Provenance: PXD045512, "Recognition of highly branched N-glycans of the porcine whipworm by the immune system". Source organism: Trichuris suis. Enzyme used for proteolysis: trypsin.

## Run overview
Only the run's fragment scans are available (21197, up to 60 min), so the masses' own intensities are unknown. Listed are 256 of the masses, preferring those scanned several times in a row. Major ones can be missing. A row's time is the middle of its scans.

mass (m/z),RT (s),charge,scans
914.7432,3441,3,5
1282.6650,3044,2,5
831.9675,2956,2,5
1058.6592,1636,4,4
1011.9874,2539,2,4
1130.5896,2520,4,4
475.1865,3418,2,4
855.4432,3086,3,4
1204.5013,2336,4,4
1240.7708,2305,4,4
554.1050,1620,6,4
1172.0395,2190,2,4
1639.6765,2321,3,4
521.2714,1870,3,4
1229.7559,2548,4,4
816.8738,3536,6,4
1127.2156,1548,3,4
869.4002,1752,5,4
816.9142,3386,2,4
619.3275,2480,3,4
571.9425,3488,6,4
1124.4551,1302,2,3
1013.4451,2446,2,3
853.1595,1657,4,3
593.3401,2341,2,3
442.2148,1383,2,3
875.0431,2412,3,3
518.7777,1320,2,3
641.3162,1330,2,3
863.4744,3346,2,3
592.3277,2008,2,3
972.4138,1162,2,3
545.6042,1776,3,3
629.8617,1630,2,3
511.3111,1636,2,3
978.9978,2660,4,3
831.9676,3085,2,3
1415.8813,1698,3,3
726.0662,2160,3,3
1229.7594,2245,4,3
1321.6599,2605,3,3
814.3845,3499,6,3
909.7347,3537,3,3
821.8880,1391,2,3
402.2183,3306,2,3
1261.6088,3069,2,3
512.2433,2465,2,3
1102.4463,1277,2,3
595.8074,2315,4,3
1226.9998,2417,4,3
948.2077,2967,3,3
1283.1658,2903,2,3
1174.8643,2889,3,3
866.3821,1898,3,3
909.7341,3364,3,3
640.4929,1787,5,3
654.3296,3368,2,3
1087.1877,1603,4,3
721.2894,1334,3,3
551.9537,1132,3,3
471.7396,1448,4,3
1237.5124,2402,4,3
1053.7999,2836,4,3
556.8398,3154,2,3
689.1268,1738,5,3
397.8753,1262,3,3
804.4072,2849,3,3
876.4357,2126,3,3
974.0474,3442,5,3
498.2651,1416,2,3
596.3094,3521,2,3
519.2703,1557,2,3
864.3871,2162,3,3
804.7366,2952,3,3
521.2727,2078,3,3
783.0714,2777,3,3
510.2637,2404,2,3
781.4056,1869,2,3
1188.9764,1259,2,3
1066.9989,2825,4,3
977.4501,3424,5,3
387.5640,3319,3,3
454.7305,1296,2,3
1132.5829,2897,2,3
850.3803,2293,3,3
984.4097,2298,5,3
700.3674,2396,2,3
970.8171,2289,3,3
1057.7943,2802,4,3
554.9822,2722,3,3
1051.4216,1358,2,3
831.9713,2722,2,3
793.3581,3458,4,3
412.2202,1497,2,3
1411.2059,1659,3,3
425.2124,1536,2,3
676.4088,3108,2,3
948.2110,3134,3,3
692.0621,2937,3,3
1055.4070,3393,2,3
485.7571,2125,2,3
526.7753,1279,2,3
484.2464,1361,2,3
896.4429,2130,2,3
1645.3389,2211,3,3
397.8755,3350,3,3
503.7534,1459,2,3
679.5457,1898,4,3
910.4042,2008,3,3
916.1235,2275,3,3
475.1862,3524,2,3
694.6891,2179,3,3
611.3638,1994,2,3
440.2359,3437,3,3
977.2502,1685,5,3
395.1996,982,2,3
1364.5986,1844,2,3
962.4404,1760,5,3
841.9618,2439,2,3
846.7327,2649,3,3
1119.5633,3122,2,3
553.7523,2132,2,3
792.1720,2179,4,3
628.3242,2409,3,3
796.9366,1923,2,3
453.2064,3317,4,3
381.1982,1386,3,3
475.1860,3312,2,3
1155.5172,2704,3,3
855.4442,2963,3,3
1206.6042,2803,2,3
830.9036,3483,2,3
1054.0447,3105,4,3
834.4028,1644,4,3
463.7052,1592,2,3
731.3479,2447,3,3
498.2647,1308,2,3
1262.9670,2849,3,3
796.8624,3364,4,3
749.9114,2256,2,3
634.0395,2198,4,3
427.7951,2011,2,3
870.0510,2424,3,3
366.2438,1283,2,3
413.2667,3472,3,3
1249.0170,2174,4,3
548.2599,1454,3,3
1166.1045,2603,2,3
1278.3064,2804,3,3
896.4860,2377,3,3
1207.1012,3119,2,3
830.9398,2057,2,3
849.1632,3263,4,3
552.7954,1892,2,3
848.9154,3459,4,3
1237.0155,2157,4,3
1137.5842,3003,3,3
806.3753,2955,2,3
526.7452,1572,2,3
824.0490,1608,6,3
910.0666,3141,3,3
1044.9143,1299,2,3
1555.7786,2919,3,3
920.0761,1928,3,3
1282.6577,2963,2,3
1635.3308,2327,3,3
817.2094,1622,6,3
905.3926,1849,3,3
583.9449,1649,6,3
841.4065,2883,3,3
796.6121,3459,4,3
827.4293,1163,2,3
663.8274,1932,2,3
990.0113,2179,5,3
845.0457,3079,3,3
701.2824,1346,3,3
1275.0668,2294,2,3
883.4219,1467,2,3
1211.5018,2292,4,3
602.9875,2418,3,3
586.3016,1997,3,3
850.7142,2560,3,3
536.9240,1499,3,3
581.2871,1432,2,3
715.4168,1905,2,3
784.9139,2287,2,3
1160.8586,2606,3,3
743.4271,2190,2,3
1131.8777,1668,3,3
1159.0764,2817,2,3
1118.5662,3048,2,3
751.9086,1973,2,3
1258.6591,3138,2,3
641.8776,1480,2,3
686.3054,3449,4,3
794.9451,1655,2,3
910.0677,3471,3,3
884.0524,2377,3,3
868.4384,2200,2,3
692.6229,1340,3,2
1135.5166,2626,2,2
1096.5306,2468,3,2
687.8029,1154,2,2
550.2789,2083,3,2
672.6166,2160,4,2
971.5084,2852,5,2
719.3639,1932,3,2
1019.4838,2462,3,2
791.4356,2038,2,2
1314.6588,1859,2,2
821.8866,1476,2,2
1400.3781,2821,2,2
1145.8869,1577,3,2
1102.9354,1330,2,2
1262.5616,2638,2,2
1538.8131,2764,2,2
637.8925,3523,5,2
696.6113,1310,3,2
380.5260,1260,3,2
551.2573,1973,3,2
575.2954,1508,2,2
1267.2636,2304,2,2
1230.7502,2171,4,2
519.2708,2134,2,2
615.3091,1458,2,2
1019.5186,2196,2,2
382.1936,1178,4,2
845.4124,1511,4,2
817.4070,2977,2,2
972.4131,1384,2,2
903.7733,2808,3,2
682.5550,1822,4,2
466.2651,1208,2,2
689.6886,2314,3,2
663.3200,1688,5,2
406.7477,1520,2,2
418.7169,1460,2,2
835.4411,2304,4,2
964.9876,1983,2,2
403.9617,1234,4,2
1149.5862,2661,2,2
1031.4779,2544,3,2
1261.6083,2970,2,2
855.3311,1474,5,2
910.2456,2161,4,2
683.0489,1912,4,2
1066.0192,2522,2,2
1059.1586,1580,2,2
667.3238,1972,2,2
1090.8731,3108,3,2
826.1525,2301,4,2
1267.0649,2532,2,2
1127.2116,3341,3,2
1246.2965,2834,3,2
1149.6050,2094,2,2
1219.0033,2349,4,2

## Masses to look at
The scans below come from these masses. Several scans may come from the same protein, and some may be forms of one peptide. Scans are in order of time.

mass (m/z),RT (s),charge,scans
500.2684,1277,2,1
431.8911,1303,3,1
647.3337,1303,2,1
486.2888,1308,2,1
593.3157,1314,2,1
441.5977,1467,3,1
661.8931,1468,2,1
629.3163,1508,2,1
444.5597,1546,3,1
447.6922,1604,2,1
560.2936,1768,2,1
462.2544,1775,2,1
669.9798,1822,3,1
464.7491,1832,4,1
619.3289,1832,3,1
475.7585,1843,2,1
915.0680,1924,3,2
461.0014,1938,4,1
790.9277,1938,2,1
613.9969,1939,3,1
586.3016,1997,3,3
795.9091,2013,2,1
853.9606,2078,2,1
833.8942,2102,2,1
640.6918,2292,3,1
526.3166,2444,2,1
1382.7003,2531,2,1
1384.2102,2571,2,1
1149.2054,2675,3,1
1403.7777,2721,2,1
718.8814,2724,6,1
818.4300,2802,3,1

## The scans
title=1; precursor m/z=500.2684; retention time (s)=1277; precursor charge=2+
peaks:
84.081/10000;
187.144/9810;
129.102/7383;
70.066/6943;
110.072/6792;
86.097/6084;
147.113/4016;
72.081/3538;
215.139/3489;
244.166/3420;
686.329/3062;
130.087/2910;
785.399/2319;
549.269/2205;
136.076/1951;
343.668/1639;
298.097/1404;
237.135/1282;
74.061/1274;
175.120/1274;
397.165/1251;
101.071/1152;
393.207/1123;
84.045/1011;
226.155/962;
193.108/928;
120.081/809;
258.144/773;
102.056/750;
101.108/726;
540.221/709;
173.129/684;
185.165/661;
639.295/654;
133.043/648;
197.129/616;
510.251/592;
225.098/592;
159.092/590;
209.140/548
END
Peak labels: {"immonium V": 72.08, "a1": 74.06, "immonium E-H2O": 84.05, "immonium K-NH3": 84.08, "immonium L/I": 86.10, "immonium K": 101.11, "immonium E": 102.06, "immonium H": 110.07, "y1-H2O": 129.10, "y1-NH3": 130.09, "immonium C(cam)": 133.04, "y1": 147.11, "a2": 187.14, "b2-H2O": 197.13, "int(VH-CO)": 209.14, "b2": 215.14, "int(VH)": 237.14, "y2-H2O": 258.14, "int(HC(+57.02))": 298.10, "y5^2": 343.67, "y6^2": 393.21, "int(VHC(+57.02))": 397.17, "int(LVHC(+57.02))": 510.25, "int(HC(+57.02)IE)": 540.22, "y4": 549.27, "y5": 686.33, "y6": 785.40}
Sequences that fit:
1) TLVHC(+57.02)IEK - 99%
Source protein: Cytosol aminopeptidase (M513_04523, A0A085N619)

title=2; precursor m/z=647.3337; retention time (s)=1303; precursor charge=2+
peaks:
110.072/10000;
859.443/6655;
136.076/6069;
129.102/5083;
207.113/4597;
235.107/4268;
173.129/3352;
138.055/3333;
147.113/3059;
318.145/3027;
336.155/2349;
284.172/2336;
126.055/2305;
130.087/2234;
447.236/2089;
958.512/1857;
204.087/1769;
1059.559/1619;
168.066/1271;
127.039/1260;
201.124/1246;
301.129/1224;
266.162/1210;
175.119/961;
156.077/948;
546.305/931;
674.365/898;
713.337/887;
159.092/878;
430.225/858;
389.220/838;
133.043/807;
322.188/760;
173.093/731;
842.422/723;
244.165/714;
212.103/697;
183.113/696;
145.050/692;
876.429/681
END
Peak labels: {"immonium H": 110.07, "y1-H2O": 129.10, "y1-NH3": 130.09, "immonium Y": 136.08, "y1": 147.11, "int(AT)": 173.09, "int(TV-CO)": 173.13, "int(TV-H2O)": 183.11, "int(TV)": 201.12, "a2": 207.11, "b2": 235.11, "y2-H2O": 266.16, "y2": 284.17, "int(YH)": 301.13, "b3-H2O": 318.15, "b3": 336.16, "y7^2": 430.23, "y3": 447.24, "y4": 546.31, "y5": 674.37, "y7-NH3": 842.42, "y7": 859.44, "y8": 958.51, "y9": 1059.56}
Sequences that fit:
1) YATVGQQVYHK - 99%
Source protein: ZP domain-containing protein (M513_10540, A0A085N3E9)

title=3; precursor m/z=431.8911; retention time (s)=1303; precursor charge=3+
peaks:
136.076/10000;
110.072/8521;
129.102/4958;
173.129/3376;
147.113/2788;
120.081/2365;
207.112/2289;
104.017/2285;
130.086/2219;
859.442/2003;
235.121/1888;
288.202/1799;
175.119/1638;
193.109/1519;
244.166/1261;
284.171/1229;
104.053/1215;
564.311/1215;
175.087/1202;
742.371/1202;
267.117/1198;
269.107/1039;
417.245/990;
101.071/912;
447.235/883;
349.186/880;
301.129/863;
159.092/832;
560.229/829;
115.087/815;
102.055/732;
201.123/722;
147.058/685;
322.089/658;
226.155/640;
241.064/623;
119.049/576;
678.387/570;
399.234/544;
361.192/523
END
Same neutral mass as scan 2, at another charge and at about the same time. Shared peaks include that scan's y1, y2, y3 and y7.
Peak labels: {"immonium Q": 101.07, "immonium H": 110.07, "y1-H2O": 129.10, "y1-NH3": 130.09, "immonium Y": 136.08, "y1": 147.11, "int(TV-CO)": 173.13, "int(TV)": 201.12, "a2": 207.11, "y2": 284.17, "int(YH)": 301.13, "y3": 447.24, "y7": 859.44}
Sequences that fit:
1) YATVGQQVYHK - 90%
Source protein: ZP domain-containing protein (M513_10540, A0A085N3E9)

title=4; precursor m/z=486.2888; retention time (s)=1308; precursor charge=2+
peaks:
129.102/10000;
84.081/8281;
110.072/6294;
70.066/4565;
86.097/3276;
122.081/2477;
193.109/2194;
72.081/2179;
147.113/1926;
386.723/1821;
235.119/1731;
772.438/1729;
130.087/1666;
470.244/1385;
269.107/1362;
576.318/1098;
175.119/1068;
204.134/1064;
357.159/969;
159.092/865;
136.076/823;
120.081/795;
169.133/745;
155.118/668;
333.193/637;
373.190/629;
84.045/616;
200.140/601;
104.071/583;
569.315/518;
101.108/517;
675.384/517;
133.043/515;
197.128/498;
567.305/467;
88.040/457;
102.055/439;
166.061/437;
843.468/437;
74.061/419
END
Peak labels: {"immonium P": 70.07, "immonium V": 72.08, "immonium K-NH3": 84.08, "immonium L/I": 86.10, "a1": 101.11, "y1-H2O": 129.10, "y1-NH3": 130.09, "immonium C(cam)": 133.04, "y1": 147.11, "b2": 200.14, "y2": 204.13, "int(PVC(+57.02))": 357.16, "int(VC(+57.02)L)": 373.19, "y7^2": 386.72, "int(PVC(+57.02)L)": 470.24, "int(PVC(+57.02)LV)": 569.32, "y5": 576.32, "y6": 675.38, "y7": 772.44, "y8": 843.47}
Sequences that fit:
1) KAPVC(+57.02)LVGK - 99%
Source protein: Cytosol aminopeptidase (M513_04523, A0A085N619)

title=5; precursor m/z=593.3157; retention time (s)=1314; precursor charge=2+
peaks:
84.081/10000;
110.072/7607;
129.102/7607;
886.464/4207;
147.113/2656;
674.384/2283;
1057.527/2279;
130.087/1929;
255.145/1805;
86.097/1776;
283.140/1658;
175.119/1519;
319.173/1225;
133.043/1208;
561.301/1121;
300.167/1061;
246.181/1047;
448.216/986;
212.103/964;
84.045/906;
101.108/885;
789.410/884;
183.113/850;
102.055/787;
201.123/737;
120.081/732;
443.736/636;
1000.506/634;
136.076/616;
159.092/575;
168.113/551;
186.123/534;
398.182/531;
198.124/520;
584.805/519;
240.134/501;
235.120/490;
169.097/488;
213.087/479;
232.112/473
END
Peak labels: {"immonium E-H2O": 84.05, "immonium K-NH3": 84.08, "immonium L/I": 86.10, "a1": 101.11, "immonium E": 102.06, "b2-H2O": 168.11, "b2-NH3": 169.10, "y1": 175.12, "b2": 186.12, "b3-NH3": 283.14, "b3": 300.17, "y3": 319.17, "y8^2": 443.74, "y4": 448.22, "y5": 561.30, "precursor-NH3^2": 584.81, "y6": 674.38, "y7": 789.41, "y8": 886.46, "y9": 1000.51, "y10": 1057.53}
Sequences that fit:
1) KGNPDLLESGR - 99%
Source protein: Protein-L-isoaspartate(D-aspartate) O-methyltransferase (M513_09085, A0A085N5I0)

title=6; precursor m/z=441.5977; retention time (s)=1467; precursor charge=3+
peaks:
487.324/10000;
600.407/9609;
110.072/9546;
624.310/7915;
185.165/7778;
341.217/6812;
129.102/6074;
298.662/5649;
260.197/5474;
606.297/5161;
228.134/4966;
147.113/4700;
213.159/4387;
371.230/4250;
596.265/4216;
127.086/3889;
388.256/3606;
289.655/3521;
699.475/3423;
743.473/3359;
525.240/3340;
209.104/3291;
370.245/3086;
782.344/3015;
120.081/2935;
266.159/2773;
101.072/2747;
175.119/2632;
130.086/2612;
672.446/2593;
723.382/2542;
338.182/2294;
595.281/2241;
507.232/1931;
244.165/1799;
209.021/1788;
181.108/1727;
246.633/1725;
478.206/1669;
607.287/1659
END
Peak labels: {"immonium Q": 101.07, "immonium H": 110.07, "y1-H2O": 129.10, "y1-NH3": 130.09, "y1": 147.11, "int(VI-CO)": 185.17, "int(VI)": 213.16, "int(VQ)": 228.13, "y4^2": 244.17, "y2": 260.20, "b2": 266.16, "int(IVQ)": 341.22, "y3-H2O": 370.25, "y3-NH3": 371.23, "y3": 388.26, "y4": 487.32, "b5-H2O": 507.23, "b5": 525.24, "y5": 600.41, "b6-H2O": 606.30, "b6-NH3": 607.29, "b6": 624.31, "y6": 699.48, "b7": 723.38}
Sequences that fit:
1) KHDGSVVIVQLK - 99%
Source protein: Protein-L-isoaspartate(D-aspartate) O-methyltransferase (M513_09085, A0A085N5I0)

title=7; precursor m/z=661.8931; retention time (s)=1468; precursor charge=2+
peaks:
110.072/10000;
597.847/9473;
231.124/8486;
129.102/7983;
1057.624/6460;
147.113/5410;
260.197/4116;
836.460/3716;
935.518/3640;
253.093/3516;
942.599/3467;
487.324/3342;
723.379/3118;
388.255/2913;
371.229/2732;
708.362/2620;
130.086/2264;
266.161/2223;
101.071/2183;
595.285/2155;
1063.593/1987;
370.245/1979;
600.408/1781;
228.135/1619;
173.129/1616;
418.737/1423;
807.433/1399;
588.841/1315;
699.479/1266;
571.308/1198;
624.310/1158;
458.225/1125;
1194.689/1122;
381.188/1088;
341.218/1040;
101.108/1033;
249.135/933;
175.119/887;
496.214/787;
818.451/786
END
Same neutral mass as scan 6, at another charge and at about the same time. Recurring here: that scan's b6, b7, y1, y2, y3, y4, y5 and y6.
Peak labels: {"immonium Q": 101.07, "a1": 101.11, "immonium H": 110.07, "y1-H2O": 129.10, "y1-NH3": 130.09, "y1": 147.11, "int(VQ)": 228.14, "b2-NH3": 249.14, "int(HD)": 253.09, "y2": 260.20, "b2": 266.16, "int(IVQ)": 341.22, "y3-H2O": 370.25, "y3-NH3": 371.23, "b3": 381.19, "y3": 388.26, "b8^2": 418.74, "y4": 487.32, "b11^2": 588.84, "y11^2": 597.85, "y5": 600.41, "b6": 624.31, "y6": 699.48, "b7": 723.38, "b8-H2O": 818.45, "b8": 836.46, "y9": 942.60, "y10": 1057.62, "b10": 1063.59, "y11": 1194.69}
Sequences that fit:
1) KHDGSVVIVQLK - 99%
Source protein: Protein-L-isoaspartate(D-aspartate) O-methyltransferase (M513_09085, A0A085N5I0)

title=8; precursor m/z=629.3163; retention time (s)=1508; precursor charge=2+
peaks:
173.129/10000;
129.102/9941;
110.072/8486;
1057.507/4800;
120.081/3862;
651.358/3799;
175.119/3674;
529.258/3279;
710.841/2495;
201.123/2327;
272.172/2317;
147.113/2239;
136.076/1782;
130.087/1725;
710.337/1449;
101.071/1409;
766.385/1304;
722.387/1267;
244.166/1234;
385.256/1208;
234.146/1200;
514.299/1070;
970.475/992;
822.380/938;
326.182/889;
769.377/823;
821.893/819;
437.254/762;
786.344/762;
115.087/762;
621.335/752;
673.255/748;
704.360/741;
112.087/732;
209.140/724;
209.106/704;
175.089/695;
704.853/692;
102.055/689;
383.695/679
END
Peak labels: {"immonium E": 102.06, "immonium H": 110.07, "immonium R-NH3": 112.09, "immonium F": 120.08, "a2": 173.13, "y1": 175.12, "b2": 201.12, "y2": 272.17, "y5^2": 326.18, "y6^2": 383.70, "y3": 385.26, "y4": 514.30, "y9^2": 529.26, "y5": 651.36, "y6": 766.39, "y8": 970.48, "y9": 1057.51}
Sequences that fit:
1) TVSGFDHEIPR - 99%
Source protein: Protein-L-isoaspartate(D-aspartate) O-methyltransferase (M513_09085, A0A085N5I0)

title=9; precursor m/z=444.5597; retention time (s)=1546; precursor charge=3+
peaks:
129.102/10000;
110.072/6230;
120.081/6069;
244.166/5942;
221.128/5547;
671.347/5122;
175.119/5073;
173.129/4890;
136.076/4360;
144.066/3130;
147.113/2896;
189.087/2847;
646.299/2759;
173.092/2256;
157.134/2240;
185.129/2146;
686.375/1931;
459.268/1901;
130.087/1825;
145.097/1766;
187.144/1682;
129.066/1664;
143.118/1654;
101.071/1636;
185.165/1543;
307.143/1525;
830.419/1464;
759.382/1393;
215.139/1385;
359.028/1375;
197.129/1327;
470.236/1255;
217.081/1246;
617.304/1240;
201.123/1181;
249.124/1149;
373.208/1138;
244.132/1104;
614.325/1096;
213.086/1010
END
Peak labels: {"immonium H": 110.07, "y1-H2O": 129.10, "y1-NH3": 130.09, "y1": 147.11, "a2": 189.09, "b2": 217.08, "int(TAA)": 244.13, "y2": 307.14, "y5": 646.30, "b7": 686.38, "y6": 759.38, "y7": 830.42}
Sequences that fit:
1) DTLTAAITTHC(+57.02)K - 99%
Source protein: FAD-dependent oxidoreductase 2 FAD-binding domain-containing protein (M513_01220, A0A085ML91)

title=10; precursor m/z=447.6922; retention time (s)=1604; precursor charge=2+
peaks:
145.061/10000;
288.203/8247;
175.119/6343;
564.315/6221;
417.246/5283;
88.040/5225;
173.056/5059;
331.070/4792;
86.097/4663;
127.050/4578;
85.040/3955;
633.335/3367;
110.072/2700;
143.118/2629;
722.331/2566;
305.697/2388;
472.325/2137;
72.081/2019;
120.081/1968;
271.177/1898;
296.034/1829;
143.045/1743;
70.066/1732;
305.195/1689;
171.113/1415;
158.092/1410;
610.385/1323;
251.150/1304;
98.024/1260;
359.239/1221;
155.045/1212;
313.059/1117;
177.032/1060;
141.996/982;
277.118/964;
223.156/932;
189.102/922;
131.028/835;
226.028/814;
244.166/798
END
Peak labels: no assignments
Sequences that fit: none found

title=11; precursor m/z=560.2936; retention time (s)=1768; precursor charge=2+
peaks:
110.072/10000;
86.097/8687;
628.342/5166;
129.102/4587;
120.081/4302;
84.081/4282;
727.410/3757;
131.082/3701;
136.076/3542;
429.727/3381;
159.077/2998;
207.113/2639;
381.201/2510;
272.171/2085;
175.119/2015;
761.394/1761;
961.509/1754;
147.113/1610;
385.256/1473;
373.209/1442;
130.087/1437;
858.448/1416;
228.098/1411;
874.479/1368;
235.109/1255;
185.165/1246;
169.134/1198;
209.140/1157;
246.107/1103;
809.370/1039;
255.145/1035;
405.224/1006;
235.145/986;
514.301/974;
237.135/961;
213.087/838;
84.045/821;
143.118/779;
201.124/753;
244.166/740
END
Peak labels: {"immonium E-H2O": 84.05, "immonium L/I": 86.10, "immonium F": 120.08, "a2": 131.08, "b2": 159.08, "y1": 175.12, "int(SF-CO)": 207.11, "b3-H2O": 228.10, "int(SF)": 235.11, "b3": 246.11, "y2-NH3": 255.15, "y2": 272.17, "y3": 385.26, "y4": 514.30, "y5": 628.34, "y6": 727.41, "y7": 874.48, "y8": 961.51}
Sequences that fit:
1) SASFVNELPR - 99%
Source protein: FAD-dependent oxidoreductase 2 FAD-binding domain-containing protein (M513_01220, A0A085ML91)

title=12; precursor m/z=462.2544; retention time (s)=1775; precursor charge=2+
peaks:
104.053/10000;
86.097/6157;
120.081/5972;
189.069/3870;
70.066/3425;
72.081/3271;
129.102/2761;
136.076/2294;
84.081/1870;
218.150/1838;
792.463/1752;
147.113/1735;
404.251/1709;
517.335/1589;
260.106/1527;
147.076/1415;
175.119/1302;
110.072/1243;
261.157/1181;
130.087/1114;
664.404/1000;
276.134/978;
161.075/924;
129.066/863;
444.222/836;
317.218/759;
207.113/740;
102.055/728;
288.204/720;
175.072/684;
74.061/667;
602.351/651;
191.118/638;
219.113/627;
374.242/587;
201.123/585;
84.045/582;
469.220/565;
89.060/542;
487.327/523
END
Peak labels: {"immonium V": 72.08, "immonium K-NH3": 84.08, "immonium L/I": 86.10, "immonium M": 104.05, "immonium F": 120.08, "int(GA)": 129.07, "y1-H2O": 129.10, "y1-NH3": 130.09, "y1": 147.11, "a2": 161.08, "b2": 189.07, "int(AF-CO)": 191.12, "y2-NH3": 201.12, "y2": 218.15, "int(AF)": 219.11, "b3": 260.11, "int(GAF)": 276.13, "y3": 317.22, "y4": 404.25, "y5": 517.34, "y6": 664.40, "y8": 792.46}
Sequences that fit:
1) MGAFLSVAK - 99%
Source protein: Cytosol aminopeptidase (M513_04523, A0A085N619)

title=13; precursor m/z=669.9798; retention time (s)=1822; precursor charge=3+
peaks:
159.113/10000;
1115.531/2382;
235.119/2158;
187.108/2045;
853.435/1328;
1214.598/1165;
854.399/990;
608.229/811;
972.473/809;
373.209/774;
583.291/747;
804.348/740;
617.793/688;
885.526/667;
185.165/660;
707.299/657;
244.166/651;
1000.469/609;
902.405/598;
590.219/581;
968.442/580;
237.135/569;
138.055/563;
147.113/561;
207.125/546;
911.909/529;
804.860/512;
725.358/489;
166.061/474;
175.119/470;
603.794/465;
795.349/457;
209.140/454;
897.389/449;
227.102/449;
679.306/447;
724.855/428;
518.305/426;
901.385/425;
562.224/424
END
Peak labels: {"a2": 159.11, "b2": 187.11, "int(PH-CO)": 207.13, "int(HV-CO)": 209.14, "int(EP)": 227.10, "int(PH)": 235.12, "int(HV)": 237.14, "y5": 583.29, "y12^2": 724.86, "y12^2 M+1": 725.36, "y7": 853.44, "y15-H2O^2": 902.41, "y9": 1115.53, "y10": 1214.60}
Sequences that fit:
1) SVEDEPHVFDNRPPC(+71.04)VP - 35%
Source protein: Protein-L-isoaspartate(D-aspartate) O-methyltransferase (M513_09085, A0A085N5I0), if the peptide is right

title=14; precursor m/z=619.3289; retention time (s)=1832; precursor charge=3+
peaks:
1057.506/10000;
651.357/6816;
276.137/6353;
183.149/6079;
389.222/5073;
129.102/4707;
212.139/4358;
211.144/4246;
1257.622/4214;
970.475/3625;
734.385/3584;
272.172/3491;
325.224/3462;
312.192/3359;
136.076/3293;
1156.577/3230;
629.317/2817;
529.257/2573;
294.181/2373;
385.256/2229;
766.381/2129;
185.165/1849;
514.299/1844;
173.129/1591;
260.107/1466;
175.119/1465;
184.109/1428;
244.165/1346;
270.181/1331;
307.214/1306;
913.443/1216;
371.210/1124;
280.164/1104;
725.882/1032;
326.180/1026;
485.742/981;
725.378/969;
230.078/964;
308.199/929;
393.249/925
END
Compared with scan 8, the neutral mass is about 598.35 Da heavier. Recurring here: scan 8's y3, y4, y5, y5^2, y6, y8, y9 and y9^2.
Peak labels: {"y1": 175.12, "int(LP-CO)": 183.15, "int(LP)": 211.14, "b2-CH4SO": 212.14, "y2": 272.17, "b2": 276.14, "int(PLT-H2O)": 294.18, "int(PLT)": 312.19, "b3-CH4SO": 325.22, "y5^2": 326.18, "b3-H2O": 371.21, "y3": 385.26, "b3": 389.22, "y8^2": 485.74, "y4": 514.30, "y9^2": 529.26, "y11^2": 629.32, "y5": 651.36, "y13-H2O^2": 725.38, "y13-H2O^2 M+1": 725.88, "y13^2": 734.39, "y6": 766.38, "y8": 970.48, "y9": 1057.51, "y10": 1156.58, "y11": 1257.62}
Sequences that fit:
1) M(+15.99)KLPLTVSGFDHEIPR - 99%
Source protein: Protein-L-isoaspartate(D-aspartate) O-methyltransferase (M513_09085, A0A085N5I0)

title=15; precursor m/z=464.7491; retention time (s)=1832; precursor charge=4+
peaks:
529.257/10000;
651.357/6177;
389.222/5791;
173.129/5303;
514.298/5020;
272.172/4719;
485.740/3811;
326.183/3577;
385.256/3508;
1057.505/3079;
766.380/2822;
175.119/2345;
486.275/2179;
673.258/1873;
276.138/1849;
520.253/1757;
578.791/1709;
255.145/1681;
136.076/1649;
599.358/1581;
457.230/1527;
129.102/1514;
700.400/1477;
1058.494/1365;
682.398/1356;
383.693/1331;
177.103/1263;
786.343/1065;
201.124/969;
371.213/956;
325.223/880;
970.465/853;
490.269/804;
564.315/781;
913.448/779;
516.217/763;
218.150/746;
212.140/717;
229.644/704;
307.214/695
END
Same neutral mass as scan 14, in a different charge state and at about the same time. Recurring here: scan 14's y4, y5, y5^2, y6, y8, y8^2, y9 and y9^2.
Peak labels: {"int(TV-CO)": 173.13, "y1": 175.12, "int(TV)": 201.12, "b2-CH4SO": 212.14, "y2-NH3": 255.15, "y2": 272.17, "b2": 276.14, "b3-CH4SO": 325.22, "y5^2": 326.18, "b3-H2O": 371.21, "y6^2": 383.69, "y3": 385.26, "b3": 389.22, "y7^2": 457.23, "y8^2": 485.74, "b4": 486.28, "y4": 514.30, "y9-H2O^2": 520.25, "y9^2": 529.26, "y10^2": 578.79, "b5": 599.36, "y5": 651.36, "b6-H2O": 682.40, "b6": 700.40, "y6": 766.38, "y7": 913.45, "y8": 970.47, "y9": 1057.51}
Sequences that fit:
1) M(+15.99)KLPLTVSGFDHEIPR - 99%
Source protein: Protein-L-isoaspartate(D-aspartate) O-methyltransferase (M513_09085, A0A085N5I0)

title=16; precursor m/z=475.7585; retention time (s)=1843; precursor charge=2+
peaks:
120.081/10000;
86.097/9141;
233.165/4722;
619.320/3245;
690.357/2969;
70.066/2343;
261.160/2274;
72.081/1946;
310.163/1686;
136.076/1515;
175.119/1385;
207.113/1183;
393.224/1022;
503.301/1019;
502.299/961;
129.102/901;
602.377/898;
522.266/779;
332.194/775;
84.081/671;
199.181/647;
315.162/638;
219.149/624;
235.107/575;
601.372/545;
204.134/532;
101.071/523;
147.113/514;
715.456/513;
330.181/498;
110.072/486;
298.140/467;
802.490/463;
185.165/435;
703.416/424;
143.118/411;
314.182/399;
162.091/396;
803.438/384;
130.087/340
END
Peak labels: {"immonium P": 70.07, "immonium L/I": 86.10, "immonium F": 120.08, "y1": 175.12, "a2": 233.17, "b2": 261.16, "int(APE)": 298.14, "y5^2": 310.16, "b3": 332.19, "y3": 393.22, "y4": 522.27, "y5": 619.32, "y6": 690.36, "y7": 803.44}
Sequences that fit:
1) FLAPEAFR - 99%
Source protein: FAD-dependent oxidoreductase 2 FAD-binding domain-containing protein (M513_01220, A0A085ML91)

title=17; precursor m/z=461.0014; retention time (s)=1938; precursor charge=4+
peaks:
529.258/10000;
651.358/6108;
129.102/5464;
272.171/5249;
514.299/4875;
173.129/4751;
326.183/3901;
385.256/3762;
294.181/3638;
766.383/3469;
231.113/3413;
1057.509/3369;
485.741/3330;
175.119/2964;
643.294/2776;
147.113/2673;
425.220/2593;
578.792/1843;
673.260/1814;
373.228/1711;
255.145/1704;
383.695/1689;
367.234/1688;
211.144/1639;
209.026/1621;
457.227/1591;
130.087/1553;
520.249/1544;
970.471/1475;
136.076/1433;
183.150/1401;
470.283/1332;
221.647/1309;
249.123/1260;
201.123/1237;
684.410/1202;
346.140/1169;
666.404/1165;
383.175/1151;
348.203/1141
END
Peak labels: {"int(TV-CO)": 173.13, "y1": 175.12, "int(LP-CO)": 183.15, "int(TV)": 201.12, "int(LP)": 211.14, "y2-NH3": 255.15, "y2": 272.17, "y5^2": 326.18, "b3": 373.23, "y6^2": 383.70, "y3": 385.26, "y7^2": 457.23, "b4": 470.28, "y8^2": 485.74, "y4": 514.30, "y9-H2O^2": 520.25, "y9^2": 529.26, "y10^2": 578.79, "y5": 651.36, "b6-H2O": 666.40, "b6": 684.41, "y6": 766.38, "y8": 970.47, "y9": 1057.51}
Sequences that fit:
1) MKLPLTVSGFDHEIPR isolated at M+1 - 99%
Source protein: Protein-L-isoaspartate(D-aspartate) O-methyltransferase (M513_09085, A0A085N5I0)

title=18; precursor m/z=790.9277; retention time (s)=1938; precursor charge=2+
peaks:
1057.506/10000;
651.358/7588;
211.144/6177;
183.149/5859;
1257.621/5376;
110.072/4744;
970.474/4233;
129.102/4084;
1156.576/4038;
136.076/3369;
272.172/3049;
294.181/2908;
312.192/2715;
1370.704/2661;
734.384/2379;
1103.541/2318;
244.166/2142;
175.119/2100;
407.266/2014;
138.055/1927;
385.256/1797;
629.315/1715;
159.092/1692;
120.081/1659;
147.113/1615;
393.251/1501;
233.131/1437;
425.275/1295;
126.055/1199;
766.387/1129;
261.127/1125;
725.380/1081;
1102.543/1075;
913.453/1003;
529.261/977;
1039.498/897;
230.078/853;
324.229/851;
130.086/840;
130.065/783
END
Compared with scan 8, this peptide measures about 323.22 Da heavier. Recurring here: that scan's y1, y2, y3, y5, y6, y8, y9 and y9^2.
Peak labels: {"immonium H": 110.07, "immonium F": 120.08, "y1": 175.12, "a2": 183.15, "b2": 211.14, "y2": 272.17, "int(PLT-H2O)": 294.18, "int(PLT)": 312.19, "b3": 324.23, "y3": 385.26, "b4-H2O": 407.27, "b4": 425.28, "y9^2": 529.26, "y11^2": 629.32, "y5": 651.36, "y13-H2O^2": 725.38, "y13^2": 734.38, "y6": 766.39, "y7": 913.45, "y8": 970.47, "y9-H2O": 1039.50, "y9": 1057.51, "y10": 1156.58, "y11": 1257.62, "y12": 1370.70}
Sequences that fit:
1) LPLTVSGFDHEIPR - 99%
Source protein: Protein-L-isoaspartate(D-aspartate) O-methyltransferase (M513_09085, A0A085N5I0)

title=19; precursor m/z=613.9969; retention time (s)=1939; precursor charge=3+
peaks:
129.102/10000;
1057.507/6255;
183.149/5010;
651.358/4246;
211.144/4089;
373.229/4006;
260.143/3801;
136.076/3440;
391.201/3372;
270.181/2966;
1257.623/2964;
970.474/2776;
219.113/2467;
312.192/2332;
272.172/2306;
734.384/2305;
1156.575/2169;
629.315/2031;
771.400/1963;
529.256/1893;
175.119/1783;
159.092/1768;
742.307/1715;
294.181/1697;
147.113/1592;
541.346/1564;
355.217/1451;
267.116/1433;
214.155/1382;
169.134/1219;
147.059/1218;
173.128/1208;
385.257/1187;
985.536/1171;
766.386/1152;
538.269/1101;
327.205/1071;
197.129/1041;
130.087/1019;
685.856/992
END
Relative to scan 14, the neutral mass is about 16.00 Da lighter. The peaks in common include that scan's y6, y8, y9, y9^2, y10, y11, y11^2 and y13^2. Shifted by that mass: that scan's b2 to 260.14, b3 to 373.23.
Peak labels: {"y1": 175.12, "int(LP-CO)": 183.15, "int(LP)": 211.14, "b2": 260.14, "y2": 272.17, "int(PLT-H2O)": 294.18, "int(PLT)": 312.19, "b3-H2O": 355.22, "b3": 373.23, "y3": 385.26, "y9^2": 529.26, "y11^2": 629.32, "y5": 651.36, "y12^2": 685.86, "y13^2": 734.38, "y6": 766.39, "y8": 970.47, "y9": 1057.51, "y10": 1156.58, "y11": 1257.62}
Sequences that fit:
1) MKLPLTVSGFDHEIPR - 99%
Source protein: Protein-L-isoaspartate(D-aspartate) O-methyltransferase (M513_09085, A0A085N5I0)

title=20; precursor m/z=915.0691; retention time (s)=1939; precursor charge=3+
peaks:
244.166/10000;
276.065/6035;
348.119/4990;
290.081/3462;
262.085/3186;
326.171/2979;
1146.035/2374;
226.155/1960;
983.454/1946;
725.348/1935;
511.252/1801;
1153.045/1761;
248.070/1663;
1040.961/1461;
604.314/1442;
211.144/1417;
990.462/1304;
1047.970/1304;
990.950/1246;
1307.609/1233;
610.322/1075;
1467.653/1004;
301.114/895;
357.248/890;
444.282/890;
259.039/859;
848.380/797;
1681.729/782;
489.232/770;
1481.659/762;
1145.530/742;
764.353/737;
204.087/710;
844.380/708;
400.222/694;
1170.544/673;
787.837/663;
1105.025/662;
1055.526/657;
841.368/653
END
Peak labels: no assignments
Sequences that fit: none found

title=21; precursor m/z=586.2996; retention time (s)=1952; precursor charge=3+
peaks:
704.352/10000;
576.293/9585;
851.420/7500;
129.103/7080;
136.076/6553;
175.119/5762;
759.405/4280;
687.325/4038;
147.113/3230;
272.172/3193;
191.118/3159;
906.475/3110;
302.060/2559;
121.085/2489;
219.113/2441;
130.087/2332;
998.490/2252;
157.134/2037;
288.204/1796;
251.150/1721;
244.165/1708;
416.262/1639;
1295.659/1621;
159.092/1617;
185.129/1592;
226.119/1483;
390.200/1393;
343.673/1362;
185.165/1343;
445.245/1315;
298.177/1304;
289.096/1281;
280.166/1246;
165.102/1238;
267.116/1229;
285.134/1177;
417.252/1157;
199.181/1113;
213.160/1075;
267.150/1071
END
Peak labels: {"y1": 175.12, "a2": 191.12, "b2": 219.11, "int(PSL-H2O)": 280.17, "y2": 288.20, "int(QC(+57.02))": 289.10, "int(PSL)": 298.18, "y3": 416.26, "int(PSLF)": 445.25, "y4": 576.29, "y5-NH3": 687.33, "y5": 704.35, "b7": 759.41, "y6": 851.42, "b8": 906.48, "y7": 998.49, "y10": 1295.66}
Sequences that fit:
1) FADKPSLFFQC(+57.02)QIR - 99%
Source protein: ZP domain-containing protein (M513_10540, A0A085N3E9)

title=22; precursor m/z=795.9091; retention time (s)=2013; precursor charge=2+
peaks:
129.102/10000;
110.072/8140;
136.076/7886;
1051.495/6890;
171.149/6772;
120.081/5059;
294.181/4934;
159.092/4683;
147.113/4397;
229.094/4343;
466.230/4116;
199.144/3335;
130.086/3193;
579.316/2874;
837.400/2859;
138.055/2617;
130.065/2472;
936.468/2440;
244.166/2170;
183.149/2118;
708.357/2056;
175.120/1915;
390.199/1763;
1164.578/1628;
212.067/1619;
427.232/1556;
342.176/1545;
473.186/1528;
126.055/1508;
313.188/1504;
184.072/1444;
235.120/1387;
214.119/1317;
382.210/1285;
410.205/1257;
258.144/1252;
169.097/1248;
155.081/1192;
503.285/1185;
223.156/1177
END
Peak labels: {"immonium F": 120.08, "y1-H2O": 129.10, "y1-NH3": 130.09, "y1": 147.11, "a2": 171.15, "b2": 199.14, "int(VN)": 214.12, "int(NN)": 229.09, "y2": 294.18, "b3": 313.19, "int(NNI)": 342.18, "b4-NH3": 410.21, "b4": 427.23, "y4": 466.23, "int(DVEE)": 473.19, "y5": 579.32, "y6": 708.36, "y7": 837.40, "y8": 936.47, "y9": 1051.50, "y10": 1164.58}
Sequences that fit:
1) VVNNIDVEEIGDFK - 90%
Source protein: Iron-binding zinc finger CDGSH type domain-containing protein (M513_03326, A0A085MF91)

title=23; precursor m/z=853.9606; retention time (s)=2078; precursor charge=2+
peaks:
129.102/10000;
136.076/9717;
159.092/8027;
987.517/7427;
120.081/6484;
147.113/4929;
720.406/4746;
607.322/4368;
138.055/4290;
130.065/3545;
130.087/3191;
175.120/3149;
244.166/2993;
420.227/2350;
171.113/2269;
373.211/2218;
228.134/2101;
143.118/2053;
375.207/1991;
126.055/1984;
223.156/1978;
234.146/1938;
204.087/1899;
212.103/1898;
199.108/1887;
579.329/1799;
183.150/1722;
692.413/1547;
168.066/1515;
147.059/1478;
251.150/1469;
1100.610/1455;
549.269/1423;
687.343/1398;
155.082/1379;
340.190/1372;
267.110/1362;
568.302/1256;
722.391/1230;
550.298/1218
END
Peak labels: {"y1-H2O": 129.10, "y1-NH3": 130.09, "a2": 143.12, "y1": 147.11, "immonium W": 159.09, "b2": 171.11, "b3": 228.13, "y2": 234.15, "int(IPE)": 340.19, "y3": 420.23, "y4": 549.27, "int(PELVE)": 568.30, "a6": 579.33, "b6": 607.32, "a7": 692.41, "b7": 720.41, "y8": 987.52, "y9": 1100.61}
Sequences that fit:
1) AVGIEHIPELVEWSK - 99%
Source protein: Protein-L-isoaspartate(D-aspartate) O-methyltransferase (M513_09085, A0A085N5I0)

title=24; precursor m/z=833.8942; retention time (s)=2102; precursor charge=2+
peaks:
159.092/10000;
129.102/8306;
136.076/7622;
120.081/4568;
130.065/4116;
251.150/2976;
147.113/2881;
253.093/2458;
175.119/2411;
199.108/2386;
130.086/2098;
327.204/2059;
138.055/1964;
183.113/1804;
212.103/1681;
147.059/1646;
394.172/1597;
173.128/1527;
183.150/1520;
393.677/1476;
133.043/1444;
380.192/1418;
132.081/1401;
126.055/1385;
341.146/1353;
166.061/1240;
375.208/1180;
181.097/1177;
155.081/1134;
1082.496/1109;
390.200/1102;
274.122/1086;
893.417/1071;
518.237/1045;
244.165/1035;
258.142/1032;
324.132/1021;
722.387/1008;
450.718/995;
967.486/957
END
Peak labels: no assignments
Sequences that fit: unknown

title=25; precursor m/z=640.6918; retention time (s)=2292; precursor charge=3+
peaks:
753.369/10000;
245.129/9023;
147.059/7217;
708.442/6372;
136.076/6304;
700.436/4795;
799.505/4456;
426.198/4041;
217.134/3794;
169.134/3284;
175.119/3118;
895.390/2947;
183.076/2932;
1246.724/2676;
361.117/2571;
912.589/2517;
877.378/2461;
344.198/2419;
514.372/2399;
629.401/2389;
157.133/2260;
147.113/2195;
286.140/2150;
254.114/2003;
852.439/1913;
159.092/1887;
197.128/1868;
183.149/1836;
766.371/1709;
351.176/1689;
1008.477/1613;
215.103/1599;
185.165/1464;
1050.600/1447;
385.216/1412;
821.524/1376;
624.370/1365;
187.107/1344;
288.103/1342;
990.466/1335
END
Peak labels: {"y1": 175.12, "int(VAD)": 286.14, "b4": 351.18, "y4": 514.37, "y5": 629.40, "y6": 700.44, "y7": 799.51, "b9-H2O": 877.38, "b9": 895.39, "y8": 912.59, "b10-H2O": 990.47, "b10": 1008.48}
Sequences that fit:
1) GGHVINDDSILVADILIR - 90%
Source protein: Amidohydrolase-related domain-containing protein (M514_17807, A0A085NKF2)

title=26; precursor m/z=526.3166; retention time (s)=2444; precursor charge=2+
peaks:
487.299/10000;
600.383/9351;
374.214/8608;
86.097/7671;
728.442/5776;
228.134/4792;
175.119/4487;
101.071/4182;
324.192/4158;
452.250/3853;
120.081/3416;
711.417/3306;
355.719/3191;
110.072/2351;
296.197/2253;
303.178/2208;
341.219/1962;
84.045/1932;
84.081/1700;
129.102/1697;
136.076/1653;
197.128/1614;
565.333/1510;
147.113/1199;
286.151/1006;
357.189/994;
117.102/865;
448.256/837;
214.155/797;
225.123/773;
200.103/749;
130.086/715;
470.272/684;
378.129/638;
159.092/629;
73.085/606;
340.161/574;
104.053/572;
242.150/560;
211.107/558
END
Peak labels: {"a1": 84.05, "immonium L/I": 86.10, "immonium Q": 101.07, "y1": 175.12, "a2": 197.13, "int(AQ)": 200.10, "int(QL-CO)": 214.16, "b2": 225.12, "int(VQ)": 228.13, "int(QL)": 242.15, "y2-NH3": 286.15, "a3": 296.20, "y2": 303.18, "b3": 324.19, "int(LVQ)": 341.22, "y3-NH3": 357.19, "y3": 374.21, "b4": 452.25, "y4-NH3": 470.27, "y4": 487.30, "b5": 565.33, "y5": 600.38, "y6-NH3": 711.42, "y6": 728.44}
Sequences that fit:
1) (-17.03)-QLVQLLAQR - 99%
Source protein: FAD-dependent oxidoreductase 2 FAD-binding domain-containing protein (M513_01220, A0A085ML91)

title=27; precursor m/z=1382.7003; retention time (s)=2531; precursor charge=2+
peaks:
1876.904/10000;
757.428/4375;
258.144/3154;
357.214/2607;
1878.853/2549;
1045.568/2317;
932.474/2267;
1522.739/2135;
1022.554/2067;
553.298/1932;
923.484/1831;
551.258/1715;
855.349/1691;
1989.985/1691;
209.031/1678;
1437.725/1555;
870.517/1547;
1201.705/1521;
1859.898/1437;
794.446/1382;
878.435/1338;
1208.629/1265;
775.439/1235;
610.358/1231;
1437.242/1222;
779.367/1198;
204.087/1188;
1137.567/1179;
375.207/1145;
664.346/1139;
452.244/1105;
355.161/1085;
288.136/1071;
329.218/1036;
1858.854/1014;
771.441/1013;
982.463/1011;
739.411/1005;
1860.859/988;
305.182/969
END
Peak labels: {"b3": 258.14, "y3": 305.18, "a4": 329.22, "int(PEQ)": 355.16, "b4": 357.21, "y4": 452.24, "y5": 553.30, "b7-H2O": 610.36, "b8-H2O": 757.43, "b8": 775.44, "y7": 794.45, "b9-H2O": 870.52, "y8": 923.48, "y9": 1022.55, "y10": 1137.57, "y11": 1208.63, "y14": 1522.74, "y17-H2O": 1858.85, "y17-NH3": 1859.90, "y17": 1876.90, "y18": 1989.99}
Sequences that fit:
1) SGLVLGTFLPEQGQEADVEQLTFASK - 99%
Source protein: Cytosol aminopeptidase (M513_04523, A0A085N619)

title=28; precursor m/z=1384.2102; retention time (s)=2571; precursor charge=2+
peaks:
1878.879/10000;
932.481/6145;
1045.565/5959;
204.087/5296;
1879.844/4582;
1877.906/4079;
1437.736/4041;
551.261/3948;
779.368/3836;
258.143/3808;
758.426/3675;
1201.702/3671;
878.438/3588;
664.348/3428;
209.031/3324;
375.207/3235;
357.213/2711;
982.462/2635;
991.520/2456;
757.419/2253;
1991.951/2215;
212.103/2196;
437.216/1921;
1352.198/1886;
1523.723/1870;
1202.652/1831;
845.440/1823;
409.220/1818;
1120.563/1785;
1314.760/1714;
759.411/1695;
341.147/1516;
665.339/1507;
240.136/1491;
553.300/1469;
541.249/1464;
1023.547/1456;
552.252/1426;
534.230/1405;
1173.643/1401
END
Peak labels: {"b3-H2O": 240.14, "b3": 258.14, "b4": 357.21, "y5": 553.30, "b8-H2O": 757.42, "b8-H2O M+1": 758.43, "y9": 1023.55, "y10-H2O": 1120.56, "y14": 1523.72, "y17": 1877.91}
Sequences that fit:
1) SGLVLGTFLPEQGQEADVEQ(+0.98)LTFASK isolated at M+2 - 50%
Source protein: Cytosol aminopeptidase (M513_04523, A0A085N619), if the peptide is right

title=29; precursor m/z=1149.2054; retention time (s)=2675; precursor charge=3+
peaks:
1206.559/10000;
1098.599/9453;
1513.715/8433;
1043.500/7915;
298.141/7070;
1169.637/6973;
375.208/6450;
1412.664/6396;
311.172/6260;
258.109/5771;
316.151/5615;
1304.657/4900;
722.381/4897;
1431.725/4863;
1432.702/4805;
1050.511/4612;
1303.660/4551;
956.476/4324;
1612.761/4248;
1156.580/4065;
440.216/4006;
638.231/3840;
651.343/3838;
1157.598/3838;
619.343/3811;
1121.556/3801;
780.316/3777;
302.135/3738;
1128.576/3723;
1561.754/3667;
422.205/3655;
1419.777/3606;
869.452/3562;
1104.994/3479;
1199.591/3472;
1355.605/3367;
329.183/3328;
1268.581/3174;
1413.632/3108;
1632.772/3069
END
Peak labels: {"b3": 258.11, "int(TEA)": 302.14, "int(AGVT)": 329.18, "b5-H2O": 440.22, "y5": 651.34, "y6": 722.38, "y7": 869.45, "y8": 956.48, "y9": 1043.50, "y10": 1156.58, "y11": 1303.66, "y11 M+1": 1304.66, "y13": 1431.73}
Sequences that fit:
1) EAGVTEAFIDPC(+57.02)GHADAAAEGAFLSSFAFDELK isolated at M+2 - 90%
Source protein: Cytosol aminopeptidase (M513_04523, A0A085N619)

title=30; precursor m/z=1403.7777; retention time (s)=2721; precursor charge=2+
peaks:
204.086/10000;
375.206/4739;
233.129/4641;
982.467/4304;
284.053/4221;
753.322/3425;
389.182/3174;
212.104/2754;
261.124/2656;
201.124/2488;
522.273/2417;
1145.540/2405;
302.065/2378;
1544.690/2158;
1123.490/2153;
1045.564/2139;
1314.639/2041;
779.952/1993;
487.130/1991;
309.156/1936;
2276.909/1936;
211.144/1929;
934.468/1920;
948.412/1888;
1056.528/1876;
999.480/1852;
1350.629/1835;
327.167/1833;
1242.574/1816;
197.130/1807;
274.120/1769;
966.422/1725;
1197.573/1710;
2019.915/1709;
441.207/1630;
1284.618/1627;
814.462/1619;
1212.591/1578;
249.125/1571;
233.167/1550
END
Peak labels: no assignments
Sequences that fit: no confident match

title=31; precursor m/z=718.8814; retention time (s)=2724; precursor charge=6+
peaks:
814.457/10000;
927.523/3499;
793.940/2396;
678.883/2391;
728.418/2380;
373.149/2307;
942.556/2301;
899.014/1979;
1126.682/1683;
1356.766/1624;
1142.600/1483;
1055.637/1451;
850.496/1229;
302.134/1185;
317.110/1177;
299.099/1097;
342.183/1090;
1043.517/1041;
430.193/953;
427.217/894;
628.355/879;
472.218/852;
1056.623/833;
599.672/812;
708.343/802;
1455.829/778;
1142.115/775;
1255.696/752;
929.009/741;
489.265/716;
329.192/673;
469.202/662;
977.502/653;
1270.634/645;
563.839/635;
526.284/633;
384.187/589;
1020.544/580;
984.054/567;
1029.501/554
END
Peak labels: no assignments
Sequences that fit: no peptide assigned

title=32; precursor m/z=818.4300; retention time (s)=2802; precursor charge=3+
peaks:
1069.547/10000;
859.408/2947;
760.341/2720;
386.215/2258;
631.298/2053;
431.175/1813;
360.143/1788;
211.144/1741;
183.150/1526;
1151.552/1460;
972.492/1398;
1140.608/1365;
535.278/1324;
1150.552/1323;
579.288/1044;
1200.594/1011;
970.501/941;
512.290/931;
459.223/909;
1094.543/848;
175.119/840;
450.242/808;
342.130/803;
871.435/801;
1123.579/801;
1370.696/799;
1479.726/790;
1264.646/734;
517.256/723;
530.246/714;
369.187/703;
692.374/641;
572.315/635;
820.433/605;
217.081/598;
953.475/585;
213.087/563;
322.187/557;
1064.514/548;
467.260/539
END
Peak labels: {"y1": 175.12, "int(LP-CO)": 183.15, "int(LP)": 211.14, "y4-NH3": 369.19, "y4": 386.22, "int(PFDV)": 459.22, "y5": 517.26, "y10^2": 535.28, "y6": 631.30, "y7": 760.34, "y8": 859.41, "b8": 871.44, "b9-NH3": 953.48, "b9": 970.50, "y9": 972.49, "y10": 1069.55, "b11-NH3": 1123.58, "b11": 1140.61, "y11": 1200.59, "y13": 1370.70}
Sequences that fit:
1) LGNNLPFDVIGLMPLVENMPGGR - 99%
Source protein: Cytosol aminopeptidase (M513_04523, A0A085N619)

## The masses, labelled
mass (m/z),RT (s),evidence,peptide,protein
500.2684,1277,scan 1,TLVHC(+57.02)IEK,Cytosol aminopeptidase (A0A085N619)
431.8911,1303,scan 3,YATVGQQVYHK,ZP domain-containing protein (A0A085N3E9)
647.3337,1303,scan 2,YATVGQQVYHK,ZP domain-containing protein (A0A085N3E9)
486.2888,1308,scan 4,KAPVC(+57.02)LVGK,Cytosol aminopeptidase (A0A085N619)
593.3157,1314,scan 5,KGNPDLLESGR,Protein-L-isoaspartate(D-aspartate) O-methyltransferase (A0A085N5I0)
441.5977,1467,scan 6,KHDGSVVIVQLK,Protein-L-isoaspartate(D-aspartate) O-methyltransferase (A0A085N5I0)
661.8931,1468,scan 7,KHDGSVVIVQLK,Protein-L-isoaspartate(D-aspartate) O-methyltransferase (A0A085N5I0)
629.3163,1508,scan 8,TVSGFDHEIPR,Protein-L-isoaspartate(D-aspartate) O-methyltransferase (A0A085N5I0)
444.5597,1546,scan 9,DTLTAAITTHC(+57.02)K,FAD-dependent oxidoreductase 2 FAD-binding domain-containing protein (A0A085ML91)
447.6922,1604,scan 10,unlabelled,-
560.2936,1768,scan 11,SASFVNELPR,FAD-dependent oxidoreductase 2 FAD-binding domain-containing protein (A0A085ML91)
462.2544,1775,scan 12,MGAFLSVAK,Cytosol aminopeptidase (A0A085N619)
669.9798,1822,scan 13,SVEDEPHVFDNRPPC(+71.04)VP (only a guess),"Protein-L-isoaspartate(D-aspartate) O-methyltransferase (A0A085N5I0), if the peptide is right"
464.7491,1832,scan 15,M(+15.99)KLPLTVSGFDHEIPR,Protein-L-isoaspartate(D-aspartate) O-methyltransferase (A0A085N5I0)
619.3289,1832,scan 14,M(+15.99)KLPLTVSGFDHEIPR,Protein-L-isoaspartate(D-aspartate) O-methyltransferase (A0A085N5I0)
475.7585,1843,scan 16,FLAPEAFR,FAD-dependent oxidoreductase 2 FAD-binding domain-containing protein (A0A085ML91)
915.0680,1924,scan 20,unlabelled,-
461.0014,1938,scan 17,MKLPLTVSGFDHEIPR isolated at M+1,Protein-L-isoaspartate(D-aspartate) O-methyltransferase (A0A085N5I0)
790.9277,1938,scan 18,LPLTVSGFDHEIPR,Protein-L-isoaspartate(D-aspartate) O-methyltransferase (A0A085N5I0)
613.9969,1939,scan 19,MKLPLTVSGFDHEIPR,Protein-L-isoaspartate(D-aspartate) O-methyltransferase (A0A085N5I0)
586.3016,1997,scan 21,FADKPSLFFQC(+57.02)QIR,ZP domain-containing protein (A0A085N3E9)
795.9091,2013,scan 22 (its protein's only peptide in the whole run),VVNNIDVEEIGDFK,Iron-binding zinc finger CDGSH type domain-containing protein (A0A085MF91) (rests on one peptide)
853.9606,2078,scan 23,AVGIEHIPELVEWSK,Protein-L-isoaspartate(D-aspartate) O-methyltransferase (A0A085N5I0)
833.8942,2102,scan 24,unlabelled,-
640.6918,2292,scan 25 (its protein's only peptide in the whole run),GGHVINDDSILVADILIR,Amidohydrolase-related domain-containing protein (A0A085NKF2) (rests on one peptide)
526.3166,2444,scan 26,(-17.03)-QLVQLLAQR,FAD-dependent oxidoreductase 2 FAD-binding domain-containing protein (A0A085ML91)
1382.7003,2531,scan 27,SGLVLGTFLPEQGQEADVEQLTFASK,Cytosol aminopeptidase (A0A085N619)
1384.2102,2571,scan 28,SGLVLGTFLPEQGQEADVEQ(+0.98)LTFASK isolated at M+2 (uncertain),"Cytosol aminopeptidase (A0A085N619), if the peptide is right"
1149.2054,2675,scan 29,EAGVTEAFIDPC(+57.02)GHADAAAEGAFLSSFAFDELK isolated at M+2,Cytosol aminopeptidase (A0A085N619)
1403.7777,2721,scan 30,unlabelled,-
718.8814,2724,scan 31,unlabelled,-
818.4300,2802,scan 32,LGNNLPFDVIGLMPLVENMPGGR,Cytosol aminopeptidase (A0A085N619)

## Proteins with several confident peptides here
- Scans 1, 4, 12, 27, 29 and 32: 6 peptides of Cytosol aminopeptidase (M513_04523, A0A085N619). These scans cover residues 34-59, 135-167, 253-261, 281-289, 329-351 and 517-524 of its 535 residues. Scan 28 may belong here too.
- Scans 2, 3 and 21: 2 peptides of ZP domain-containing protein (M513_10540, A0A085N3E9). These scans cover residues 187-197 and 260-273 of its 393 residues.
- Scans 5, 6, 7, 8, 14, 15, 17, 18, 19 and 23: 6 peptides of Protein-L-isoaspartate(D-aspartate) O-methyltransferase (M513_09085, A0A085N5I0). These scans cover residues 124-138, 143-153, 278-289 and 340-355 of its 377 residues. Scan 13 may belong here too.
- Scans 9, 11, 16 and 26: 4 peptides of FAD-dependent oxidoreductase 2 FAD-binding domain-containing protein (M513_01220, A0A085ML91). These scans cover residues 110-128, 299-306 and 328-339 of its 553 residues.